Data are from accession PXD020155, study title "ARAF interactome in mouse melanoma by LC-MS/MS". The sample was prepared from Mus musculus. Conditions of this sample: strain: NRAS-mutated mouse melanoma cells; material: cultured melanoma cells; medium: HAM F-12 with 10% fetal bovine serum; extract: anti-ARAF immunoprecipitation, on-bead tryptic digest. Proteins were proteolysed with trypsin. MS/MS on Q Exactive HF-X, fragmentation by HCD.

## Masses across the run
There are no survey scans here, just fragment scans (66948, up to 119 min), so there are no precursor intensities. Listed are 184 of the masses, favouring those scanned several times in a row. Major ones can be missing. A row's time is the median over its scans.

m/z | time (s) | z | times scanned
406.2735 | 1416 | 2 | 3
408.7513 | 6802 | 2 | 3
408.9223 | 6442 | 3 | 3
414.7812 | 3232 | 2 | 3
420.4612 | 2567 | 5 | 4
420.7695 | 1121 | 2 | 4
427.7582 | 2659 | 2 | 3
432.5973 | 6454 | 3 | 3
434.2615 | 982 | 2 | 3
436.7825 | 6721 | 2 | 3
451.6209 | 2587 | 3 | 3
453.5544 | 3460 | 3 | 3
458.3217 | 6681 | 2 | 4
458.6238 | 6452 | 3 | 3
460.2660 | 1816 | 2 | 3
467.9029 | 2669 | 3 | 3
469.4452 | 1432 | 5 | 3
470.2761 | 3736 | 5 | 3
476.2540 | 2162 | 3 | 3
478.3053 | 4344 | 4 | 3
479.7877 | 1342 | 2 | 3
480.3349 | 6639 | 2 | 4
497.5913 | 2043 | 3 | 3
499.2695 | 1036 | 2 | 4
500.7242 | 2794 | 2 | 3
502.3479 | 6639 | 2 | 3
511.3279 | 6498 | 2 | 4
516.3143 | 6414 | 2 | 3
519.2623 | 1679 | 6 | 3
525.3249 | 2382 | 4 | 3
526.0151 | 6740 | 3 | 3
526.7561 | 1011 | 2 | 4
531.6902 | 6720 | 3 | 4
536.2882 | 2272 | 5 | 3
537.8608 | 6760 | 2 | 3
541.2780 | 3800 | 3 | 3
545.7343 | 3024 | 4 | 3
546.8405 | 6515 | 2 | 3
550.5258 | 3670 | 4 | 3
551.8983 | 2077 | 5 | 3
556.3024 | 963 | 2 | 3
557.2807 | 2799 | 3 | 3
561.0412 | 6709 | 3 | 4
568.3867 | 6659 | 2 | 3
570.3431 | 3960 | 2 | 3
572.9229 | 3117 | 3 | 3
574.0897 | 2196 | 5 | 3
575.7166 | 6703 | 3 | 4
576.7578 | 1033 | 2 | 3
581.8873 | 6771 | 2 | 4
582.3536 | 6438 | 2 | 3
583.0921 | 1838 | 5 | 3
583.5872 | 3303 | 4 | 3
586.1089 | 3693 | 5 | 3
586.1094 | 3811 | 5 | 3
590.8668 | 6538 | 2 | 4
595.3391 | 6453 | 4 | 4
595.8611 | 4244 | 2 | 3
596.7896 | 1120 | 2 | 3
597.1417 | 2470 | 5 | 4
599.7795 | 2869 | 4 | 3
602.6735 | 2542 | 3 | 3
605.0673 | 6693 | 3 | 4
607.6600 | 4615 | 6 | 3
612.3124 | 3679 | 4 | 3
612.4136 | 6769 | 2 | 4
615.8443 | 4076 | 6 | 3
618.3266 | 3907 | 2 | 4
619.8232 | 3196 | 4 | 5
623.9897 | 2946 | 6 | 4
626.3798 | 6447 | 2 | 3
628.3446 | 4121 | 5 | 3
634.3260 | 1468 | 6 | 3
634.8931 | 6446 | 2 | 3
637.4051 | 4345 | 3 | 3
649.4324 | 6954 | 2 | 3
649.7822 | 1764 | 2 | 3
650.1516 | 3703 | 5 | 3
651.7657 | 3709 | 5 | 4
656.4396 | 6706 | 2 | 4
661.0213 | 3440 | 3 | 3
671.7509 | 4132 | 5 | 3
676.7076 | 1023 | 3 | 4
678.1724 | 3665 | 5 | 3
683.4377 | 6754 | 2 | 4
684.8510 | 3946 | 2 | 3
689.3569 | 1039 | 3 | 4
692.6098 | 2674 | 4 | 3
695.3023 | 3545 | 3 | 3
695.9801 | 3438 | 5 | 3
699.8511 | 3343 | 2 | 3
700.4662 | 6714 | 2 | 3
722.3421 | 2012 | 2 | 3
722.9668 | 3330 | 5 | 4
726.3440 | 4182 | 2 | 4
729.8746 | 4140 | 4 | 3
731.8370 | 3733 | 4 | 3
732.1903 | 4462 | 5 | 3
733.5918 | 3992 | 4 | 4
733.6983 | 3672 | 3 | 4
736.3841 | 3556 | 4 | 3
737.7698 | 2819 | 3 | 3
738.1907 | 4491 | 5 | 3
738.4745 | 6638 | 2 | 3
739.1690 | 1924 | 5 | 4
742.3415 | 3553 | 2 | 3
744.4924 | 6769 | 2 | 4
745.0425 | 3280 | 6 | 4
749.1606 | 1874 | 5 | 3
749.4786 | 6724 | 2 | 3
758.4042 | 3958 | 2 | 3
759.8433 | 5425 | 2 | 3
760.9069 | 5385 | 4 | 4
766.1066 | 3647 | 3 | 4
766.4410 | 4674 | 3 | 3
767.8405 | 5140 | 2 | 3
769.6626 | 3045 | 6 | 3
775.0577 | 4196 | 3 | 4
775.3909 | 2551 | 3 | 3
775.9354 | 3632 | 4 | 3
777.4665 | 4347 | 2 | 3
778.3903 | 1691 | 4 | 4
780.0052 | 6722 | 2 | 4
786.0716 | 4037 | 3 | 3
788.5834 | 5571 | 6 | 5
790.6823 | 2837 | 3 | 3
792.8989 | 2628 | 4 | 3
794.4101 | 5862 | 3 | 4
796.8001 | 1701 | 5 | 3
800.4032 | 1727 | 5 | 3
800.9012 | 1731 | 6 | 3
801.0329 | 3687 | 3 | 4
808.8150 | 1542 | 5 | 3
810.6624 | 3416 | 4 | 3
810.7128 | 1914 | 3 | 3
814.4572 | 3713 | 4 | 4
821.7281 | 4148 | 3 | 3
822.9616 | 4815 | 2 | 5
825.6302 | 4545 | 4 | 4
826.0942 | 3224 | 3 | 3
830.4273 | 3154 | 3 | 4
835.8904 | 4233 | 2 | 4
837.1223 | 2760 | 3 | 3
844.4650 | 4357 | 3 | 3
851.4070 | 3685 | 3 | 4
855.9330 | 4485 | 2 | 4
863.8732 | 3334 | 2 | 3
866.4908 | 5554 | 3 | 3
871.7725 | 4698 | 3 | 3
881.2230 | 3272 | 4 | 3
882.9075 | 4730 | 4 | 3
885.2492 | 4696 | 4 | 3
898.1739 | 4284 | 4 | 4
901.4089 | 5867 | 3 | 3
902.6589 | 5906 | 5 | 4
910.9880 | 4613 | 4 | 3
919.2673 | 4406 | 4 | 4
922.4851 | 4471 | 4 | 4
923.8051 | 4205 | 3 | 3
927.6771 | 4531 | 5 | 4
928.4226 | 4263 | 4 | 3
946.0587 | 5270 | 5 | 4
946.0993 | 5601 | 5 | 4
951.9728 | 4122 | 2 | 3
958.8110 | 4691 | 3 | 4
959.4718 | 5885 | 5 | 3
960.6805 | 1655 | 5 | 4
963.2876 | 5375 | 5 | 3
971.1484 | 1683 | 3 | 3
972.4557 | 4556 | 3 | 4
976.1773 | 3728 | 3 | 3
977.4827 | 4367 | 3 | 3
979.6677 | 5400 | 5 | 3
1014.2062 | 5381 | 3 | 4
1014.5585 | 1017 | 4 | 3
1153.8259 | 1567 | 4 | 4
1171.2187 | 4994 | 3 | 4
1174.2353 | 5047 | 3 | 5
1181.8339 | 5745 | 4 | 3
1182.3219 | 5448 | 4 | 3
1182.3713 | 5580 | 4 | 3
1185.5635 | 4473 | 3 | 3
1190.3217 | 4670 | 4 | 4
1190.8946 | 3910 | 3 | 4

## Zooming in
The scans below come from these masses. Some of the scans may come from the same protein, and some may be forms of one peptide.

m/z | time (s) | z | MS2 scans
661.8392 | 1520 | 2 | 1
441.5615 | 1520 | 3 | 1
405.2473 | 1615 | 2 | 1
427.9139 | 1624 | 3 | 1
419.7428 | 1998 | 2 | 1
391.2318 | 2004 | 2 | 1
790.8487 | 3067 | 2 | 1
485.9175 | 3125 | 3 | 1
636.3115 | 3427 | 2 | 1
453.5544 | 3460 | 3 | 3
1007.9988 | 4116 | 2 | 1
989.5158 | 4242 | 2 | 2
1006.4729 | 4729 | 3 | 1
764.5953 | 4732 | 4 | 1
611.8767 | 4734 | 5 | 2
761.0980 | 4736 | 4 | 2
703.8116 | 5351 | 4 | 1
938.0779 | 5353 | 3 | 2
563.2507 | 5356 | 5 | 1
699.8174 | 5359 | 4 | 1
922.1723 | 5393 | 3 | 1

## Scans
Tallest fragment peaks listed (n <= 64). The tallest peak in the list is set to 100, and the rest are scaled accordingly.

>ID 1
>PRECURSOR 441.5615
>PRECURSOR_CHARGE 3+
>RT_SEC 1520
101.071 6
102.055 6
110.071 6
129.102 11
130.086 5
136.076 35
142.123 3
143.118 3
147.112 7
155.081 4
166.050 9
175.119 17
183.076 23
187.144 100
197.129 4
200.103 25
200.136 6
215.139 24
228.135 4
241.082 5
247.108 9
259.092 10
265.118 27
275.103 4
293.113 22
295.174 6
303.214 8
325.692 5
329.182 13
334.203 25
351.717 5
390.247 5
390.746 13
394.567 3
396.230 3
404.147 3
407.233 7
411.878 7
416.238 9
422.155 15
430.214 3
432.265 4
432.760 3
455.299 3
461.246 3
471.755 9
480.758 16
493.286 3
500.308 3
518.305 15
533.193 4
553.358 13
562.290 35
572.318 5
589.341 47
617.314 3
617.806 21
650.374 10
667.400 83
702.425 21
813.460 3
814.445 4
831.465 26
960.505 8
What each peak is: 101.071 -> Imm-Q, 102.055 -> Imm-E, 129.102 -> y1-H2O, 130.086 -> y1-NH3, 136.076 -> Imm-Y, 147.112 -> y1, 183.076 -> b2-NH3, 200.103 -> b2, 241.082 -> int. EE-H2O, 259.092 -> int. EE, 265.118 -> int. YE-CO, 275.103 -> int. YE-H2O, 293.113 -> int. YE, 295.174 -> y5++, 351.717 -> y6++, 390.247 -> y3, 404.147 -> int. YEE-H2O, 407.233 -> y7-H2O++, 416.238 -> y7++, 422.155 -> int. YEE, 471.755 -> y8-H2O++, 480.758 -> y8++, 518.305 -> y4, 562.290 -> y9++, 572.318 -> y5-NH3, 589.341 -> y5, 617.314 -> y10-H2O++, 617.806 -> y10-NH3++, 702.425 -> y6, 813.460 -> y7-H2O, 814.445 -> y7-NH3, 831.465 -> y7, 960.505 -> y8
Sequence: AQYEEIAQRSK (99%)

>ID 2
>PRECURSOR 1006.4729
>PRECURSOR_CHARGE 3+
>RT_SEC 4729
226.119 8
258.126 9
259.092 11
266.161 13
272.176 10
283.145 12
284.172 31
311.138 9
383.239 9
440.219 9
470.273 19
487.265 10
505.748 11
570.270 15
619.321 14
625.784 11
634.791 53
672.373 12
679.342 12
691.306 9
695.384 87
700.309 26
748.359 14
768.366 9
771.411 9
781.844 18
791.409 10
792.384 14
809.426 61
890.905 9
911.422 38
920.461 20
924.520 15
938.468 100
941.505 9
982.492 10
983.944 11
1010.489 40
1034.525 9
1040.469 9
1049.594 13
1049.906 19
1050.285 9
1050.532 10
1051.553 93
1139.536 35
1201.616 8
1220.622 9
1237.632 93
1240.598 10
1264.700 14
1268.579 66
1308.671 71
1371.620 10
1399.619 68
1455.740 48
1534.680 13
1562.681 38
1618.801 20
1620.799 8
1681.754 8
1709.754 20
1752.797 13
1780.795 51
What each peak is: 226.119 -> int. PQ, 258.126 -> int. AW, 259.092 -> int. EE, 266.161 -> y2-H2O, 283.145 -> int. YF-CO, 284.172 -> y2, 311.138 -> int. YF, 383.239 -> y3, 470.273 -> y4, 487.265 -> b5, 505.748 -> b10++, 570.270 -> b11++, 619.321 -> y10++, 625.784 -> b12-H2O++, 634.791 -> b12++, 691.306 -> b13-H2O++, 695.384 -> y6, 700.309 -> b13++, 748.359 -> b8, 781.844 -> b14++, 791.409 -> y7-H2O, 809.426 -> y7, 890.905 -> b16++, 911.422 -> b9, 920.461 -> y8-H2O, 938.468 -> y8, 982.492 -> a10, 983.944 -> b17++, 1010.489 -> b10, 1034.525 -> y9-NH3, 1040.469 -> b18++, 1051.553 -> y9, 1139.536 -> b11, 1237.632 -> y10, 1268.579 -> b12, 1308.671 -> y11, 1371.620 -> a13, 1399.619 -> b13, 1455.740 -> y12, 1534.680 -> a14, 1562.681 -> b14, 1618.801 -> y13, 1681.754 -> a15, 1709.754 -> b15, 1752.797 -> a16, 1780.795 -> b16
Sequence: SRSGVSSSYVEEMYFAWLENPQSVHK (99%)

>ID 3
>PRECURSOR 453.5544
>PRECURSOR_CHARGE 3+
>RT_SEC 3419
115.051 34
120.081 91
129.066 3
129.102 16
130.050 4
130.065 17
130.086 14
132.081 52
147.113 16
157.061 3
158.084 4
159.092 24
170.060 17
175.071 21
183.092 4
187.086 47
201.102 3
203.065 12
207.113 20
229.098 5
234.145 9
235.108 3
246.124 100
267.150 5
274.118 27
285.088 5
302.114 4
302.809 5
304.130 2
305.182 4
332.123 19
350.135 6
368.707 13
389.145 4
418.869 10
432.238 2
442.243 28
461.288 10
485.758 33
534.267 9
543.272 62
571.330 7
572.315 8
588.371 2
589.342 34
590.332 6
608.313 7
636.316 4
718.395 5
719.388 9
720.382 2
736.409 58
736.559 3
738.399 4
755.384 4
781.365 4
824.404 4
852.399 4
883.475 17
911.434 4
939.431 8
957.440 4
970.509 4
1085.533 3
What each peak is: 120.081 -> Imm-F, 129.102 -> y1-H2O, 130.086 -> y1-NH3, 147.113 -> y1, 159.092 -> Imm-W, 175.071 -> int. DS-CO, 203.065 -> int. DS, 207.113 -> int. SF-CO, 234.145 -> y2, 235.108 -> int. SF, 246.124 -> a2, 274.118 -> b2, 302.114 -> int. WD, 305.182 -> y3, 332.123 -> int. DSF-H2O, 350.135 -> int. DSF, 368.707 -> y6++, 389.145 -> b3, 432.238 -> int. FQR, 442.243 -> y7++, 485.758 -> y8++, 534.267 -> y9-H2O++, 543.272 -> y9++, 571.330 -> y5-H2O, 572.315 -> y5-NH3, 589.342 -> y5, 636.316 -> y10++, 718.395 -> y6-H2O, 719.388 -> y6-NH3, 736.409 -> y6, 883.475 -> y7, 970.509 -> y8, 1085.533 -> y9
Sequence: SWDSFFQRASK (99%)

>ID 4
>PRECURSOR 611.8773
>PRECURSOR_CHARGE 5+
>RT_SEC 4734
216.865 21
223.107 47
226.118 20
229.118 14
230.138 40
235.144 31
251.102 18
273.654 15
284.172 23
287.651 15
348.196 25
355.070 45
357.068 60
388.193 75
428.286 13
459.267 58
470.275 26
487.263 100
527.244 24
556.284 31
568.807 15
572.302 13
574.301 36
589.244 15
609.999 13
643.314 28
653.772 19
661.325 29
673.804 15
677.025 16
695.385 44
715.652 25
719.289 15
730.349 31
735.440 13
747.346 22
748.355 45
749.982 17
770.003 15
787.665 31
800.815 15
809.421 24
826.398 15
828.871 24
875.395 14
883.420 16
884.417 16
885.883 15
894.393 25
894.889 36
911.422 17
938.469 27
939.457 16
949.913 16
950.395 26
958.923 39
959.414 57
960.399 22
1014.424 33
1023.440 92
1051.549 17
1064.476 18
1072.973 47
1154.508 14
Compared with scan 2, the neutral mass is about 37.95 Da heavier. Recurring here: that scan's b8, b9, y2, y4, y6, y7, y8 and y9. Shifted by that mass, divided by the ion's charge: scan 2's b11++ to 589.244, b12++ to 653.772, b13++ to 719.289, b14++ to 800.815.
What each peak is: 223.107 -> int. SY-CO, 226.118 -> int. PQ, 251.102 -> int. SY, 284.172 -> y2, 287.651 -> b6++, 348.196 -> y6++, 388.193 -> b4, 459.267 -> a5, 470.275 -> y4, 487.263 -> b5, 556.284 -> b6-H2O, 574.301 -> b6, 589.244 -> b11++, 643.314 -> b7-H2O, 653.772 -> b12++, 661.325 -> b7, 695.385 -> y6, 715.652 -> y17+++, 719.289 -> b13++, 730.349 -> b8-H2O, 748.355 -> b8, 770.003 -> y18+++, 800.815 -> b14++, 809.421 -> y7, 894.393 -> b9-NH3, 911.422 -> b9, 938.469 -> y8, 1014.424 -> y16-H2O++, 1023.440 -> y16++, 1051.549 -> y9, 1072.973 -> y17++, 1154.508 -> y18++
Sequence: SRSGVSSSYVEEMYFAWLENPQSVHK + a calcium ion in place of two protons (+37.947 Da) (site open) (90%)

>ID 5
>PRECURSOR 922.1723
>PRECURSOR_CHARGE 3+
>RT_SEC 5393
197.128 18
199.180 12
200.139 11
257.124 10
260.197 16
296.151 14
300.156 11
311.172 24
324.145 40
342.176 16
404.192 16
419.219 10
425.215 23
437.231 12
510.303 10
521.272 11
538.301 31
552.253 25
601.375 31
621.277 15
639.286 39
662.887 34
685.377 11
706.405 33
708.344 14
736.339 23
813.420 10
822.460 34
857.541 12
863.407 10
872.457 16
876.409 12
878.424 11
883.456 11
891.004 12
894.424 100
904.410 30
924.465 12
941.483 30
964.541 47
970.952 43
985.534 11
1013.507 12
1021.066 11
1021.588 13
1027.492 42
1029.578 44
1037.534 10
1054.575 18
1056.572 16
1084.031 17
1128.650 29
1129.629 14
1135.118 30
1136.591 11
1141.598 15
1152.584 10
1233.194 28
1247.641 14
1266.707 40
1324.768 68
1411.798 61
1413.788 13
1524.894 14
What each peak is: 260.197 -> y2, 300.156 -> b3, 311.172 -> int. PVN, 342.176 -> int. NNI, 404.192 -> int. FQQ, 425.215 -> int. PVNN, 538.301 -> int. PVNNI, 601.375 -> y5, 662.887 -> y12++, 706.405 -> y13++, 822.460 -> y22+++, 891.004 -> y16++, 964.541 -> y17++, 1029.578 -> y9, 1128.650 -> y10, 1135.118 -> y20++, 1233.194 -> y22++, 1324.768 -> y12, 1411.798 -> y13, 1524.894 -> y14
Sequence: EGLPVNNIFQQISPVVGDKQPMILK (99%)
Further peaks fit a co-eluting peptide: GQGTDRLLSTESHDEVTNILQQPLALGYFVSTAK/4 at m/z 922.98, with 872.457 -> y8, 985.534 -> y9, 1056.572 -> y10, 1266.707 -> y12

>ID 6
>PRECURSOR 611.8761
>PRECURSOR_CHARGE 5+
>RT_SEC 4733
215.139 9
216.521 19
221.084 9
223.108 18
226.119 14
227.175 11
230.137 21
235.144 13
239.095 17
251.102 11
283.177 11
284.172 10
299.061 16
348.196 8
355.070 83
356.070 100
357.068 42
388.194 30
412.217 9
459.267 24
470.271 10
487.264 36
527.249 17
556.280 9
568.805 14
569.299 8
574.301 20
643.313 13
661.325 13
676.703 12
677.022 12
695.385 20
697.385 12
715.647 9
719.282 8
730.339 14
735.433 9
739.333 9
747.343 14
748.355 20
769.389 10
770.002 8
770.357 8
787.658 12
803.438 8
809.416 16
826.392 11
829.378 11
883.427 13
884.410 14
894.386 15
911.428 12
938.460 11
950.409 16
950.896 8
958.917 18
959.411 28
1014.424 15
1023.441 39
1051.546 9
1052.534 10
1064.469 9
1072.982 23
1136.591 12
The same precursor as scan 4 and at about the same time. A modification may sit on another residue here, which would move the fragments between the two sites. The peaks in common include that scan's y6++, y7, y8, y9, y16++, y17++, y17+++ and y18+++.
What each peak is: 284.172 -> y2, 348.196 -> y6++, 388.194 -> b4, 412.217 -> int. PQSV, 459.267 -> a5, 470.271 -> y4, 487.264 -> b5, 556.280 -> b6-H2O, 574.301 -> b6, 643.313 -> b7-H2O, 661.325 -> b7, 695.385 -> y6, 715.647 -> y17+++, 719.282 -> b13++, 730.339 -> b8-H2O, 748.355 -> b8, 770.002 -> y18+++, 809.416 -> y7, 883.427 -> a9, 894.386 -> b9-NH3, 911.428 -> b9, 938.460 -> y8, 950.409 -> y15-NH3++, 958.917 -> y15++, 959.411 -> y15++ isotope, 1014.424 -> y16-H2O++, 1023.441 -> y16++, 1051.546 -> y9, 1064.469 -> y17-NH3++, 1072.982 -> y17++
Sequence: SRSGVSSSYVEEMYFAWLENPQSVHK with a calcium ion in place of two protons (+37.947 Da) (unlocalised) (90%)

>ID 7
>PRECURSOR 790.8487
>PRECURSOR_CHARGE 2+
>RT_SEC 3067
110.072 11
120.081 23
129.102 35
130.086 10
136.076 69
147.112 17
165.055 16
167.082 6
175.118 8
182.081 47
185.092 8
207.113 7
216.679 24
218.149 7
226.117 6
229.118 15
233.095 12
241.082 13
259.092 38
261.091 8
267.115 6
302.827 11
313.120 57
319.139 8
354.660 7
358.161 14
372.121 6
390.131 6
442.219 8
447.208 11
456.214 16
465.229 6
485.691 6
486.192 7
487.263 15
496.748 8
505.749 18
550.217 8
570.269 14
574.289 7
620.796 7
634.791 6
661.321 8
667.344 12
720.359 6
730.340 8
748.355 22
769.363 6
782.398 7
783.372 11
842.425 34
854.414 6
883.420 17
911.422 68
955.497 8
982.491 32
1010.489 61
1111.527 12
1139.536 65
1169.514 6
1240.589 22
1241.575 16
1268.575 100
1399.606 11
Compared with scan 2, this peptide measures about 1436.71 Da lighter. Shared peaks include scan 2's b9, b10, b10++, b11, b11++, b12, b12++ and b13. Moved by the same mass: scan 2's y13 to 182.081 (y1 here).
What each peak is: 136.076 -> Imm-Y, 182.081 -> y1, 229.118 -> int. VE, 233.095 -> int. EM-CO, 241.082 -> int. EE-H2O, 259.092 -> int. EE, 261.091 -> int. EM, 313.120 -> y2, 358.161 -> int. VEE, 372.121 -> int. EEM-H2O, 390.131 -> int. EEM, 447.208 -> b9-H2O++, 456.214 -> b9++, 487.263 -> b5, 496.748 -> b10-H2O++, 505.749 -> b10++, 570.269 -> b11++, 574.289 -> b6, 634.791 -> b12++, 661.321 -> b7, 720.359 -> a8, 730.340 -> b8-H2O, 748.355 -> b8, 883.420 -> a9, 911.422 -> b9, 982.491 -> a10, 1010.489 -> b10, 1139.536 -> b11, 1268.575 -> b12, 1399.606 -> b13
Sequence: SRSGVSSSYVEEMY (99%)

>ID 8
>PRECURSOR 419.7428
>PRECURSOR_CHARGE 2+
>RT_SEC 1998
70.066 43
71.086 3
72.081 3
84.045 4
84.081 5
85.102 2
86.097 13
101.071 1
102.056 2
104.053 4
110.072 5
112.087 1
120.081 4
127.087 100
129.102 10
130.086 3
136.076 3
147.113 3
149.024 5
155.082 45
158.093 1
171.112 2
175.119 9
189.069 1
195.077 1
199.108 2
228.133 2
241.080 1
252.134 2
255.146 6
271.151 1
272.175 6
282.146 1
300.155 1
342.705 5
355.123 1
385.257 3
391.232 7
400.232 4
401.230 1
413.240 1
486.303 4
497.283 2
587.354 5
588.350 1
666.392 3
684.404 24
What each peak is: 70.066 -> Imm-P, 86.097 -> Imm-L/I, 112.087 -> Imm-R-NH3, 127.087 -> a2, 155.082 -> b2, 158.093 -> y1-NH3, 171.112 -> int. PT-CO, 175.119 -> y1, 199.108 -> int. PT, 252.134 -> b3, 255.146 -> y2-NH3, 272.175 -> y2, 282.146 -> int. PTT-H2O, 300.155 -> int. PTT, 342.705 -> y6++, 385.257 -> y3, 391.232 -> y7++, 413.240 -> int. PTTI, 486.303 -> y4, 587.354 -> y5, 666.392 -> y6-H2O, 684.404 -> y6
Sequence: GPPTTIPR (99%)

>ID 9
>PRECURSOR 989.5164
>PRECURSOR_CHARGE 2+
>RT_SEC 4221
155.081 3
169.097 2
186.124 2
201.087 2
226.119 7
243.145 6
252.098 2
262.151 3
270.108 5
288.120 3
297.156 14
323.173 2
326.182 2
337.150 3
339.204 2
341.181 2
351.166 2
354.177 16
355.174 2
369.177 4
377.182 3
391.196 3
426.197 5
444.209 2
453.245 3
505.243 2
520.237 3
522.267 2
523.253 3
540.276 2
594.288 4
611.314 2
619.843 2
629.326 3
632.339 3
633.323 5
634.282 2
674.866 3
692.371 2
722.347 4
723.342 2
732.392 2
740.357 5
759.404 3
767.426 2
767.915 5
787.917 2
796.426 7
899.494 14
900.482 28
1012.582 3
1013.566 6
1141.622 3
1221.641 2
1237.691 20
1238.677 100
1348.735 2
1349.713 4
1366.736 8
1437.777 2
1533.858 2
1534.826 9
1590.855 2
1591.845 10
What each peak is: 155.081 -> int. GP, 169.097 -> int. PA, 201.087 -> b2, 226.119 -> int. QP, 262.151 -> y2, 270.108 -> b3-H2O, 288.120 -> b3, 297.156 -> int. PAQ, 339.204 -> int. PQL, 341.181 -> int. SVGP, 354.177 -> int. QPQ, 369.177 -> b4-H2O, 391.196 -> y3, 426.197 -> b5-H2O, 444.209 -> b5, 520.237 -> y4, 522.267 -> int. PAQPQ, 523.253 -> b6-H2O, 594.288 -> b7-H2O, 619.843 -> y11++, 633.323 -> y5, 674.866 -> y12-H2O++, 722.347 -> b8-H2O, 732.392 -> y6, 740.357 -> b8, 759.404 -> y14-NH3++, 767.915 -> y14++, 787.917 -> y15-NH3++, 796.426 -> y15++, 900.482 -> y8, 1013.566 -> y9, 1141.622 -> y10, 1221.641 -> y11-NH3, 1238.677 -> y11, 1348.735 -> y12-H2O, 1349.713 -> y12-NH3, 1366.736 -> y12, 1437.777 -> y13, 1534.826 -> y14, 1591.845 -> y15
Sequence: EASVGPAQPQLPAVLQ[+0.9840]ESR (99%)

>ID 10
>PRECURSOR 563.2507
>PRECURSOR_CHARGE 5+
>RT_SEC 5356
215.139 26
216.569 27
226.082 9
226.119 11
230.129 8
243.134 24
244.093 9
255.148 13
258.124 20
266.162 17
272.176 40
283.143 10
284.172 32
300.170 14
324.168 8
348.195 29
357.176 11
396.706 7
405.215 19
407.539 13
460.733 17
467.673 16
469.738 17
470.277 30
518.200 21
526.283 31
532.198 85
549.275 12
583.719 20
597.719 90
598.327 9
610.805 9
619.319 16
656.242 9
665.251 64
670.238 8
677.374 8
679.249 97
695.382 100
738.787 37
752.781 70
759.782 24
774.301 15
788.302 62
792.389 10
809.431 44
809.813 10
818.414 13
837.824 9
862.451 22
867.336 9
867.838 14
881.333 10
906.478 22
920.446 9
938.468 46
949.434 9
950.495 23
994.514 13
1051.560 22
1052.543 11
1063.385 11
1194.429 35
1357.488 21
What each peak is: 226.119 -> b3-H2O, 266.162 -> y2-H2O, 284.172 -> y2, 324.168 -> int. SVH, 348.195 -> y6++, 357.176 -> int. LEN, 396.706 -> y7-NH3++, 405.215 -> y7++, 460.733 -> y8-H2O++, 469.738 -> y8++, 470.277 -> y4, 526.283 -> y9++, 549.275 -> int. PQSVH, 598.327 -> y5, 610.805 -> y10-NH3++, 619.319 -> y10++, 677.374 -> y6-H2O, 695.382 -> y6, 792.389 -> y7-NH3, 809.431 -> y7, 920.446 -> y8-H2O, 938.468 -> y8, 1051.560 -> y9, 1063.385 -> b10, 1194.429 -> b11, 1357.488 -> b12
Sequence: SGVSSSYVEEMYFAWLENPQSVHK, carrying a calcium ion in place of two protons (+37.947 Da) at an undetermined site (40%)

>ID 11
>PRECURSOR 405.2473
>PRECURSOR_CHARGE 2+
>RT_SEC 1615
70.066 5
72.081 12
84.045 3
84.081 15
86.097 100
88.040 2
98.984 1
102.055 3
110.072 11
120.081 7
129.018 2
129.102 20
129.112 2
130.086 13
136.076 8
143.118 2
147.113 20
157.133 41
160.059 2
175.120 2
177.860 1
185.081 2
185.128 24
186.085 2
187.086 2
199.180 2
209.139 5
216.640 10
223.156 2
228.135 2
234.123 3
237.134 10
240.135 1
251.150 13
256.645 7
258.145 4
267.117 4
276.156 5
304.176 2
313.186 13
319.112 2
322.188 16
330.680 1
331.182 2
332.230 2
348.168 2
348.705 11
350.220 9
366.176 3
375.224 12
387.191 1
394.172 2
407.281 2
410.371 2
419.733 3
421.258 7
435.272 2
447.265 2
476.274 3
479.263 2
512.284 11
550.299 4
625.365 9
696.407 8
What each peak is: 72.081 -> Imm-V, 84.045 -> Imm-E-H2O, 84.081 -> Imm-K-NH3, 86.097 -> Imm-L/I, 102.055 -> Imm-E, 110.072 -> Imm-H, 129.102 -> y1-H2O, 130.086 -> y1-NH3, 147.113 -> y1, 157.133 -> a2, 185.128 -> b2, 209.139 -> int. HV-CO, 223.156 -> int. LH-CO, 237.134 -> int. HV, 251.150 -> int. LH, 256.645 -> y4++, 258.145 -> y2-H2O, 276.156 -> y2, 313.186 -> y5++, 322.188 -> int. ALH, 348.168 -> int. HVE-H2O, 348.705 -> y6++, 350.220 -> int. LHV, 366.176 -> int. HVE, 375.224 -> y3, 421.258 -> int. ALHV, 435.272 -> b4, 479.263 -> int. LHVE, 512.284 -> y4, 625.365 -> y5, 696.407 -> y6
Sequence: LALHVEK (99%)

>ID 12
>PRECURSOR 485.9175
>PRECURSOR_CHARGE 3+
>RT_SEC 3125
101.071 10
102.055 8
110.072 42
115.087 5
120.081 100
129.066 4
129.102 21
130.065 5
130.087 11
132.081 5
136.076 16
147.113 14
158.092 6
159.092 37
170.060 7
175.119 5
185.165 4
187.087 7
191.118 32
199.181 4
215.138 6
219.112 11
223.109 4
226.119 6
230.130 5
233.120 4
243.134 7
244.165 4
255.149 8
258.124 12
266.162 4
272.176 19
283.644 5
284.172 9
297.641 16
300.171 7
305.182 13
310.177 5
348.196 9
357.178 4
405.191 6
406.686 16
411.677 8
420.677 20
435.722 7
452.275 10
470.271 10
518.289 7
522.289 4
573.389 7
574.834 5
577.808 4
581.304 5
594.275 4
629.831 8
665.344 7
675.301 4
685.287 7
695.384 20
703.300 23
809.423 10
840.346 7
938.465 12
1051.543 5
Against scan 2, this peptide measures about 1561.67 Da lighter. The peaks in common include that scan's y2, y4, y6, y7, y8 and y9.
What each peak is: 101.071 -> Imm-Q, 102.055 -> Imm-E, 110.072 -> Imm-H, 120.081 -> Imm-F, 129.102 -> y1-H2O, 130.087 -> y1-NH3, 147.113 -> y1, 159.092 -> Imm-W, 191.118 -> a2, 215.138 -> int. LE-CO, 219.112 -> b2, 226.119 -> int. PQ, 230.130 -> int. AW-CO, 243.134 -> int. LE, 258.124 -> int. AW, 266.162 -> y2-H2O, 272.176 -> int. WL-CO, 284.172 -> y2, 300.171 -> int. WL, 348.196 -> y6++, 357.178 -> int. LEN, 405.191 -> b3, 470.271 -> y4, 581.304 -> y5-NH3, 695.384 -> y6, 809.423 -> y7, 938.465 -> y8, 1051.543 -> y9
Sequence: FAWLENPQSVHK (99%)

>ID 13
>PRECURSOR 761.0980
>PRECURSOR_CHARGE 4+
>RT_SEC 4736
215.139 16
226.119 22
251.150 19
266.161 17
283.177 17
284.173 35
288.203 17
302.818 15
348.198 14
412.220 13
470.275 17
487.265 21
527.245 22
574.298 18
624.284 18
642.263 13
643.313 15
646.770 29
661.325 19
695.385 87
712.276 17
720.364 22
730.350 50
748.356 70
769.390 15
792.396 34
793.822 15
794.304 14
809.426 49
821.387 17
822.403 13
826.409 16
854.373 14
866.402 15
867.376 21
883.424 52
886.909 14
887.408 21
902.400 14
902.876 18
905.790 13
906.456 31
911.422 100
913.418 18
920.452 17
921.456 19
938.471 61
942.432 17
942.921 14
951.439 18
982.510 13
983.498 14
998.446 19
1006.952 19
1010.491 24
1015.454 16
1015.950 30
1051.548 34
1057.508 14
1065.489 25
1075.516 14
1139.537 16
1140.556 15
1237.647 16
Against scan 2, the neutral mass is about 23.97 Da heavier. Recurring here: scan 2's b11, y2, y4, y6, y7, y8, y9 and y10. Moved by the same mass, divided by the ion's charge: that scan's b12++ to 646.770, b14++ to 793.822, b16++ to 902.876.
What each peak is: 226.119 -> int. PQ, 266.161 -> y2-H2O, 284.173 -> y2, 348.198 -> y6++, 412.220 -> int. PQSV, 470.275 -> y4, 487.265 -> b5, 574.298 -> b6, 643.313 -> b7-H2O, 646.770 -> b12++, 661.325 -> b7, 695.385 -> y6, 720.364 -> a8, 730.350 -> b8-H2O, 748.356 -> b8, 792.396 -> y7-NH3, 793.822 -> b14++, 809.426 -> y7, 883.424 -> a9, 902.876 -> b16++, 911.422 -> b9, 920.452 -> y8-H2O, 921.456 -> y8-NH3, 938.471 -> y8, 942.921 -> y15-H2O++, 1010.491 -> b10, 1051.548 -> y9, 1139.537 -> b11, 1237.647 -> y10
Sequence: SRSGVSSSYVEEMYFAWLENPQSVHK + an aluminium ion in place of three protons (+23.958 Da) (site open) (90%)

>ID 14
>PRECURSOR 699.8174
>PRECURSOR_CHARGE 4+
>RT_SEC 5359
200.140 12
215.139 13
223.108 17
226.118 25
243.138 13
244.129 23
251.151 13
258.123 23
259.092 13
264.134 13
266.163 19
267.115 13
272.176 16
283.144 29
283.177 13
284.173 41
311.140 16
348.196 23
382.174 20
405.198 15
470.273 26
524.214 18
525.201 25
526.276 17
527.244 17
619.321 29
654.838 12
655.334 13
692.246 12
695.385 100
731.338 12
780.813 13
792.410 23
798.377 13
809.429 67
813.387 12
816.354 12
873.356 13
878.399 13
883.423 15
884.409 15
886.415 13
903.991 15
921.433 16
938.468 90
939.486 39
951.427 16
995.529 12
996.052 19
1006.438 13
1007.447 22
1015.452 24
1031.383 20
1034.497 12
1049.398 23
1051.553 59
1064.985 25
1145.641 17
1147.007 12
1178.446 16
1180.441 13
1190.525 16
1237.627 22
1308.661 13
Compared with scan 2, this peptide measures about 221.16 Da lighter. Recurring here: scan 2's y4, y6, y7, y8, y9, y10, y10++ and y11. Shifted by that mass: that scan's b13 to 1178.446 (b11 here).
What each peak is: 226.118 -> b3-H2O, 244.129 -> b3, 258.123 -> int. AW, 266.163 -> y2-H2O, 283.144 -> int. YF-CO, 284.173 -> y2, 311.140 -> int. YF, 348.196 -> y6++, 382.174 -> int. YFA, 470.273 -> y4, 526.276 -> y9++, 619.321 -> y10++, 654.838 -> y11++, 655.334 -> y11++ isotope, 695.385 -> y6, 792.410 -> y7-NH3, 809.429 -> y7, 921.433 -> y8-NH3, 938.468 -> y8, 1006.438 -> y16-H2O++, 1015.452 -> y16++, 1051.553 -> y9, 1064.985 -> y17++, 1178.446 -> b11, 1237.627 -> y10, 1308.661 -> y11
Sequence: SGVSSSYVEEMYFAWLENPQSVHK and a sodium ion in place of a proton (+21.982 Da), position not fixed by the fragments (90%)

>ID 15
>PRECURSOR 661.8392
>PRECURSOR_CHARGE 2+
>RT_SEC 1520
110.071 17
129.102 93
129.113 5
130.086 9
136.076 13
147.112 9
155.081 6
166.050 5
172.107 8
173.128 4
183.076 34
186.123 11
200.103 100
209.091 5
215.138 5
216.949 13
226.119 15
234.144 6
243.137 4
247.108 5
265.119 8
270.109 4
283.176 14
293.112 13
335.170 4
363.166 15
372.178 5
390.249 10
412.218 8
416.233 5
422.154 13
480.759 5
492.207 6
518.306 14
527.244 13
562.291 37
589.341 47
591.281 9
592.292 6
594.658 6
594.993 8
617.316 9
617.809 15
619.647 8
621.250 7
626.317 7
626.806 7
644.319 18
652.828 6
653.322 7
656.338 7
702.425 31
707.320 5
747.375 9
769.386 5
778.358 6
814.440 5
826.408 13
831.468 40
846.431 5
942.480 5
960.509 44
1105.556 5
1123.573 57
The same neutral mass as scan 1, in a different charge state and at about the same time. Shared peaks include that scan's y4, y5, y6, y7, y7++, y8, y8++ and y9++.
What each peak is: 129.102 -> y1-H2O, 129.113 -> Imm-R, 130.086 -> y1-NH3, 136.076 -> Imm-Y, 147.112 -> y1, 172.107 -> a2, 183.076 -> b2-NH3, 200.103 -> b2, 234.144 -> y2, 265.119 -> int. YE-CO, 293.112 -> int. YE, 335.170 -> a3, 363.166 -> b3, 372.178 -> int. EEI, 390.249 -> y3, 416.233 -> y7++, 422.154 -> int. YEE, 480.759 -> y8++, 492.207 -> b4, 518.306 -> y4, 562.291 -> y9++, 589.341 -> y5, 617.316 -> y10-H2O++, 617.809 -> y10-NH3++, 621.250 -> b5, 626.317 -> y10++, 652.828 -> prec-H2O++, 653.322 -> prec-NH3++, 702.425 -> y6, 814.440 -> y7-NH3, 831.468 -> y7, 960.509 -> y8, 1105.556 -> y9-H2O, 1123.573 -> y9
Sequence: AQYEEIAQRSK (99%)

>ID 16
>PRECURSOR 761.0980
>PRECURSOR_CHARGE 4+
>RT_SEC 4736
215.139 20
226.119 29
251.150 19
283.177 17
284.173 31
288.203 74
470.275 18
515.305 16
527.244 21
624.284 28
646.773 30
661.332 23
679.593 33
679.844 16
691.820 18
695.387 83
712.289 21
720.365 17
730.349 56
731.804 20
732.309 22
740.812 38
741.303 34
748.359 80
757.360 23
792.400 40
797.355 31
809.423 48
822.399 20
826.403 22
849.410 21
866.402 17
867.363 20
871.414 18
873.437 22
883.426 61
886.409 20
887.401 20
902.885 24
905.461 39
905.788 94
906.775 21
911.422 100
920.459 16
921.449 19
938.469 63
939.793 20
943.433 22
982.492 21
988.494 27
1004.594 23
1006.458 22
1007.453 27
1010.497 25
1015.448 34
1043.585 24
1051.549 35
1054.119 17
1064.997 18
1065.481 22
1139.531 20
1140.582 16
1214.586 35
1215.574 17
Same precursor as scan 13 and at about the same time. The peaks in common include scan 13's b12++, b16++, y2, y4, y6, y7, y8 and y9.
What each peak is: 226.119 -> int. PQ, 284.173 -> y2, 470.275 -> y4, 646.773 -> b12++, 661.332 -> b7, 695.387 -> y6, 712.289 -> b13++, 720.365 -> a8, 730.349 -> b8-H2O, 748.359 -> b8, 792.400 -> y7-NH3, 809.423 -> y7, 866.402 -> y14-H2O++, 867.363 -> b15++, 883.426 -> a9, 902.885 -> b16++, 911.422 -> b9, 920.459 -> y8-H2O, 921.449 -> y8-NH3, 938.469 -> y8, 982.492 -> a10, 1007.453 -> y16-H2O++, 1010.497 -> b10, 1051.549 -> y9, 1139.531 -> b11
Sequence: SRSGVSSSYVEEMYFAWLENPQSVHK and an aluminium ion in place of three protons (+23.958 Da), position not fixed by the fragments (90%)

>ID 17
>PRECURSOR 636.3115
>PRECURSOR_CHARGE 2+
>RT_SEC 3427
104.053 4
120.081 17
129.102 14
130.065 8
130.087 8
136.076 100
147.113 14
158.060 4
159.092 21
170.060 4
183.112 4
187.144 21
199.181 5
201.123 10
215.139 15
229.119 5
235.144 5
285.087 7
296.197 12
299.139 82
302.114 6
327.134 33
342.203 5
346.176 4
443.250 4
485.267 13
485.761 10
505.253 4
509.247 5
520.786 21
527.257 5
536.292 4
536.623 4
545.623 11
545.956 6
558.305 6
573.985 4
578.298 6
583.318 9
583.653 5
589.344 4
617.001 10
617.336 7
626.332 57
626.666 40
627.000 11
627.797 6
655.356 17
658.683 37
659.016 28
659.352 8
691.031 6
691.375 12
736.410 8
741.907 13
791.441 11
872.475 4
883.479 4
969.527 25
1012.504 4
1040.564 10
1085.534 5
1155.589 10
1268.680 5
Compared with scan 3, the neutral mass is about 87.03 Da lighter. The peaks in common include that scan's y1, y5, y6, y7, y8++ and y9. Shifted by that mass: scan 3's b3 to 302.114 (b2 here).
What each peak is: 120.081 -> Imm-F, 129.102 -> y1-H2O, 130.087 -> y1-NH3, 147.113 -> y1, 159.092 -> Imm-W, 302.114 -> b2, 485.761 -> y8++, 589.344 -> y5, 627.797 -> prec-NH3++, 736.410 -> y6, 883.479 -> y7, 1085.534 -> y9
Sequence: WDSFFQRASK (90%)

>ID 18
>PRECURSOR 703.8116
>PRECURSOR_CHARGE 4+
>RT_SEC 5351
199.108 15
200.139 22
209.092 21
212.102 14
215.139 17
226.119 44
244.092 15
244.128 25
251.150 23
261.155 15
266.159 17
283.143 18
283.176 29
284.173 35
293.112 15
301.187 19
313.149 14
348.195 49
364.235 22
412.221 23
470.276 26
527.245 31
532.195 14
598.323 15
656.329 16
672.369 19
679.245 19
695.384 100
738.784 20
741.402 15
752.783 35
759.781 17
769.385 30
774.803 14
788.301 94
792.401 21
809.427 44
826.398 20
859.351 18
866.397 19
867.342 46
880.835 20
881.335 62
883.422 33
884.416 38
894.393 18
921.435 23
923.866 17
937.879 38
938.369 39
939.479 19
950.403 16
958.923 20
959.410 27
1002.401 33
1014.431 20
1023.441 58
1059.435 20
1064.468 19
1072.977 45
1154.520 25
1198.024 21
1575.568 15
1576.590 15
Against scan 6, this peptide measures about 243.13 Da lighter. The peaks in common include that scan's y2, y4, y6, y6++, y7, y15++, y16++ and y17++.
What each peak is: 226.119 -> b3-H2O, 244.128 -> b3, 266.159 -> y2-H2O, 284.173 -> y2, 313.149 -> b4-H2O, 348.195 -> y6++, 412.221 -> int. PQSV, 470.276 -> y4, 598.323 -> y5, 695.384 -> y6, 792.401 -> y7-NH3, 809.427 -> y7, 921.435 -> y8-NH3, 950.403 -> y15-NH3++, 958.923 -> y15++, 1014.431 -> y16-H2O++, 1023.441 -> y16++, 1064.468 -> y17-NH3++, 1072.977 -> y17++, 1154.520 -> y18++, 1198.024 -> y19++
Sequence: SGVSSSYVEEMYFAWLENPQSVHK, carrying a calcium ion in place of two protons (+37.947 Da) at an undetermined site (90%)

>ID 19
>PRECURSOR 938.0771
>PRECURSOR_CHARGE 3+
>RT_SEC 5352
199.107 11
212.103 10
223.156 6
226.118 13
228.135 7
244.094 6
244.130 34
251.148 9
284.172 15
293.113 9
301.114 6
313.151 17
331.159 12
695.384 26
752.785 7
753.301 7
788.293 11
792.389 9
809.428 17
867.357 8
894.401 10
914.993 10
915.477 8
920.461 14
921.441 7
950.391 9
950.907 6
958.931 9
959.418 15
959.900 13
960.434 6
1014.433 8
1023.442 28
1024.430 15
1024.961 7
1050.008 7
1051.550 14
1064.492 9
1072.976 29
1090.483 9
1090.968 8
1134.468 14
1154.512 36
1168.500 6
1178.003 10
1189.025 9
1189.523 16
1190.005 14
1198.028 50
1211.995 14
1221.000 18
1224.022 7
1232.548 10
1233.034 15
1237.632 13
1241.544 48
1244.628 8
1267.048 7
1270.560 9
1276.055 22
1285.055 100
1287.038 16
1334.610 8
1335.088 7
The same neutral mass as scan 18, in a different charge state and at about the same time. The peaks in common include scan 18's y2, y6, y7, y15++, y16++, y17++, y18++ and y19++.
What each peak is: 212.103 -> int. NP, 226.118 -> b3-H2O, 244.094 -> int. EN, 244.130 -> b3, 284.172 -> y2, 313.151 -> b4-H2O, 331.159 -> b4, 695.384 -> y6, 809.428 -> y7, 920.461 -> y8-H2O, 921.441 -> y8-NH3, 958.931 -> y15++, 1014.433 -> y16-H2O++, 1023.442 -> y16++, 1051.550 -> y9, 1072.976 -> y17++, 1154.512 -> y18++, 1189.025 -> y19-H2O++, 1189.523 -> y19-NH3++, 1198.028 -> y19++, 1232.548 -> y20-H2O++, 1233.034 -> y20-NH3++, 1237.632 -> y10, 1241.544 -> y20++, 1276.055 -> y21-H2O++, 1285.055 -> y21++
Sequence: SGVSSSYVEEMYFAWLENPQSVHK + a calcium ion in place of two protons (+37.947 Da) (site open) (90%)

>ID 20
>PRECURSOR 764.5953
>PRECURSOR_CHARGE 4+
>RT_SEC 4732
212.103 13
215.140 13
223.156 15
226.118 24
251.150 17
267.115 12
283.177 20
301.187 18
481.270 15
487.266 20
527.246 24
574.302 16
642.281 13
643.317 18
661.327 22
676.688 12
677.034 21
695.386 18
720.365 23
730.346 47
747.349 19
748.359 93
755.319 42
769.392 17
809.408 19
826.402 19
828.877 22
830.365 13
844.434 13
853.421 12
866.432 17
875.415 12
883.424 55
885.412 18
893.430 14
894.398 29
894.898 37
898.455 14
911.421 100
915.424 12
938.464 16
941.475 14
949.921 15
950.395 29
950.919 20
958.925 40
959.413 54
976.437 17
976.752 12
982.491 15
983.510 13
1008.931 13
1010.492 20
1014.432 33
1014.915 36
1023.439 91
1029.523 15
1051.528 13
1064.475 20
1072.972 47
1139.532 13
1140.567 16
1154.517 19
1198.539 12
What each peak is: 212.103 -> int. NP, 226.118 -> int. PQ, 487.266 -> b5, 574.302 -> b6, 643.317 -> b7-H2O, 661.327 -> b7, 695.386 -> y6, 720.365 -> a8, 730.346 -> b8-H2O, 747.349 -> y12++, 748.359 -> b8, 828.877 -> y13++, 883.424 -> a9, 894.398 -> y14++, 894.898 -> y14++ isotope, 911.421 -> b9, 949.921 -> y15-H2O++, 950.395 -> y15-NH3++, 958.925 -> y15++, 982.491 -> a10, 1010.492 -> b10, 1014.432 -> y16-H2O++, 1014.915 -> y16-NH3++, 1023.439 -> y16++, 1064.475 -> y17-NH3++, 1072.972 -> y17++, 1139.532 -> b11, 1154.517 -> y18++
Sequence: SRSGVSSSYVEEMYFAWLENPQSVHK and a calcium ion in place of two protons (+37.947 Da), position not fixed by the fragments (40%)

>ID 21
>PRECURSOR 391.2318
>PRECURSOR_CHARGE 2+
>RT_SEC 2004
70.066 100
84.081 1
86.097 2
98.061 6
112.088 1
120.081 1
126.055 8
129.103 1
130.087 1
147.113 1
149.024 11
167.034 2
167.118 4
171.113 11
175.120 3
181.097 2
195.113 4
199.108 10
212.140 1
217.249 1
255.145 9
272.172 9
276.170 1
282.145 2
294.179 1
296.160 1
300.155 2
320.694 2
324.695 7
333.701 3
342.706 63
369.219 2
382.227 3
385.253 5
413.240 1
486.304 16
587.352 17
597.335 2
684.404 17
Relative to scan 8, the neutral mass is about 57.02 Da lighter. Recurring here: that scan's y1, y2, y3, y4, y5, y6 and y6++. Moved by the same mass: scan 8's b3 to 195.113 (b2 here).
What each peak is: 70.066 -> Imm-P, 86.097 -> Imm-L/I, 112.088 -> Imm-R-NH3, 167.118 -> a2, 171.113 -> int. PT-CO, 175.120 -> y1, 181.097 -> int. PT-H2O, 195.113 -> b2, 199.108 -> int. PT, 255.145 -> y2-NH3, 272.172 -> y2, 282.145 -> int. PTT-H2O, 294.179 -> y5++, 296.160 -> b3, 300.155 -> int. PTT, 333.701 -> y6-H2O++, 342.706 -> y6++, 382.227 -> prec-H2O++, 385.253 -> y3, 413.240 -> int. PTTI, 486.304 -> y4, 587.352 -> y5, 684.404 -> y6
Sequence: PPTTIPR (99%)

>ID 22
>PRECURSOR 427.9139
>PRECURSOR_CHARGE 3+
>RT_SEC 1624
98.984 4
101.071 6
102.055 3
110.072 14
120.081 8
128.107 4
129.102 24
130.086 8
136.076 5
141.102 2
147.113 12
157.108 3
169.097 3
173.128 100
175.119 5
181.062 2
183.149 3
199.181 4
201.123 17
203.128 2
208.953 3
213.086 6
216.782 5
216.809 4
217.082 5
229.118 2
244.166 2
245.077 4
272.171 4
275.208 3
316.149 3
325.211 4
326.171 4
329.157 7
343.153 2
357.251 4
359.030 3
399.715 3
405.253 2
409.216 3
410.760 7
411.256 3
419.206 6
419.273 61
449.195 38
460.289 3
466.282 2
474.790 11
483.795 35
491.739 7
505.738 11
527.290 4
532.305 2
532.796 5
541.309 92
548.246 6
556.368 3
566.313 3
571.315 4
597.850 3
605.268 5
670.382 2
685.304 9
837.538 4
What each peak is: 102.055 -> Imm-E, 141.102 -> int. PA-CO, 157.108 -> y1-H2O, 169.097 -> int. PA, 173.128 -> a2, 175.119 -> y1, 201.123 -> b2, 217.082 -> int. DE-CO, 229.118 -> int. LD, 245.077 -> int. DE, 272.171 -> y2, 316.149 -> b3, 410.760 -> y7-NH3++, 419.273 -> y7++, 474.790 -> y8-H2O++, 483.795 -> y8++, 532.305 -> y9-H2O++, 532.796 -> y9-NH3++, 541.309 -> y9++, 556.368 -> y4, 597.850 -> y10++, 837.538 -> y7
Sequence: SLDEPALKRPR (99%)

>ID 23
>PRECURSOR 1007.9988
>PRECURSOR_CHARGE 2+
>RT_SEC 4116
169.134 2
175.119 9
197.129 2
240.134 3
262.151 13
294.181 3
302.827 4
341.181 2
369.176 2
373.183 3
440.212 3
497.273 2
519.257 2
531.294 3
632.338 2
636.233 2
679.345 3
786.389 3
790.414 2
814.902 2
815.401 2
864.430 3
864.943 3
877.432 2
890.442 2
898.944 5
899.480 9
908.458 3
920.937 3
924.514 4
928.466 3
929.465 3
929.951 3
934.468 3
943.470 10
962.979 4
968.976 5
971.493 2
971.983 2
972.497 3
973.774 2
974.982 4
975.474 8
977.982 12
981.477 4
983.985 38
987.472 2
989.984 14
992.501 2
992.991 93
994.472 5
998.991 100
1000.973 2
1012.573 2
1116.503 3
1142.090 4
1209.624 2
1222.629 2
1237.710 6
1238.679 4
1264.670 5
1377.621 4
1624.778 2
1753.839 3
What each peak is: none
Sequence: unknown

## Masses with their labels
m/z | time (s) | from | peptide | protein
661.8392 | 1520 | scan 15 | AQYEEIAQRSK | KRT2 of Homo sapiens (or a close relative), a contaminant
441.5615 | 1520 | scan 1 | AQYEEIAQRSK | KRT2 of Homo sapiens (or a close relative), a contaminant
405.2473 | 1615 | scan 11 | LALHVEK | Med16
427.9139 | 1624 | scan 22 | SLDEPALKRPR | Med16
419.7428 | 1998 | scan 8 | GPPTTIPR | Ogdhl
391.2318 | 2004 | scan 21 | PPTTIPR | Ogdhl
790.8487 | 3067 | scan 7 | SRSGVSSSYVEEMY | Ogdhl
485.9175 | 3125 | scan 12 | FAWLENPQSVHK | Ogdhl
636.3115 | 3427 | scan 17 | WDSFFQRASK | Ogdhl
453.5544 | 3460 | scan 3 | SWDSFFQRASK | Ogdhl
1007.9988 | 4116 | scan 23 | unassigned | -
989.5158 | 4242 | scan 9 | EASVGPAQPQLPAVLQ[+0.9840]ESR | Ogdhl
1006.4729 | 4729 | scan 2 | SRSGVSSSYVEEMYFAWLENPQSVHK | Ogdhl
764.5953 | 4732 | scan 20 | SRSGVSSSYVEEMYFAWLENPQSVHK, carrying a calcium ion in place of two protons (+37.947 Da) at an undetermined site (only a guess) | Ogdhl, if the peptide is right
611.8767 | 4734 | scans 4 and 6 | SRSGVSSSYVEEMYFAWLENPQSVHK plus a calcium ion in place of two protons (+37.947 Da), site not determined | Ogdhl
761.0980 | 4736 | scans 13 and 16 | SRSGVSSSYVEEMYFAWLENPQSVHK with an aluminium ion in place of three protons (+23.958 Da); the site is not settled | Ogdhl
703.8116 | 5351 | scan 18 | SGVSSSYVEEMYFAWLENPQSVHK plus a calcium ion in place of two protons (+37.947 Da), site not determined | Ogdhl
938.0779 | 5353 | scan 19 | SGVSSSYVEEMYFAWLENPQSVHK with a calcium ion in place of two protons (+37.947 Da) (unlocalised) | Ogdhl
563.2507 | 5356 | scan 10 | SGVSSSYVEEMYFAWLENPQSVHK with a calcium ion in place of two protons (+37.947 Da); the site is not settled (only a guess) | Ogdhl, if the peptide is right
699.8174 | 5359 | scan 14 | SGVSSSYVEEMYFAWLENPQSVHK + a sodium ion in place of a proton (+21.982 Da) (site open) | Ogdhl
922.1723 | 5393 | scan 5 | EGLPVNNIFQQISPVVGDKQPMILK | Med16

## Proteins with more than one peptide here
- Scans 2, 3, 4, 6, 7, 8, 9, 12, 13, 14, 16, 17, 18, 19 and 21: 9 peptides of 2-oxoglutarate dehydrogenase-like, mitochondrial (Ogdhl, B2RXT3). These scans cover residues 35-98 of its 1010 residues. Scans 10 and 20 may belong here too.
- Scans 5, 11 and 22: 3 peptides of Mediator of RNA polymerase II transcription subunit 16 (Med16, Q6PGF3). These scans cover residues 131-137, 302-326 and 400-410 of its 828 residues.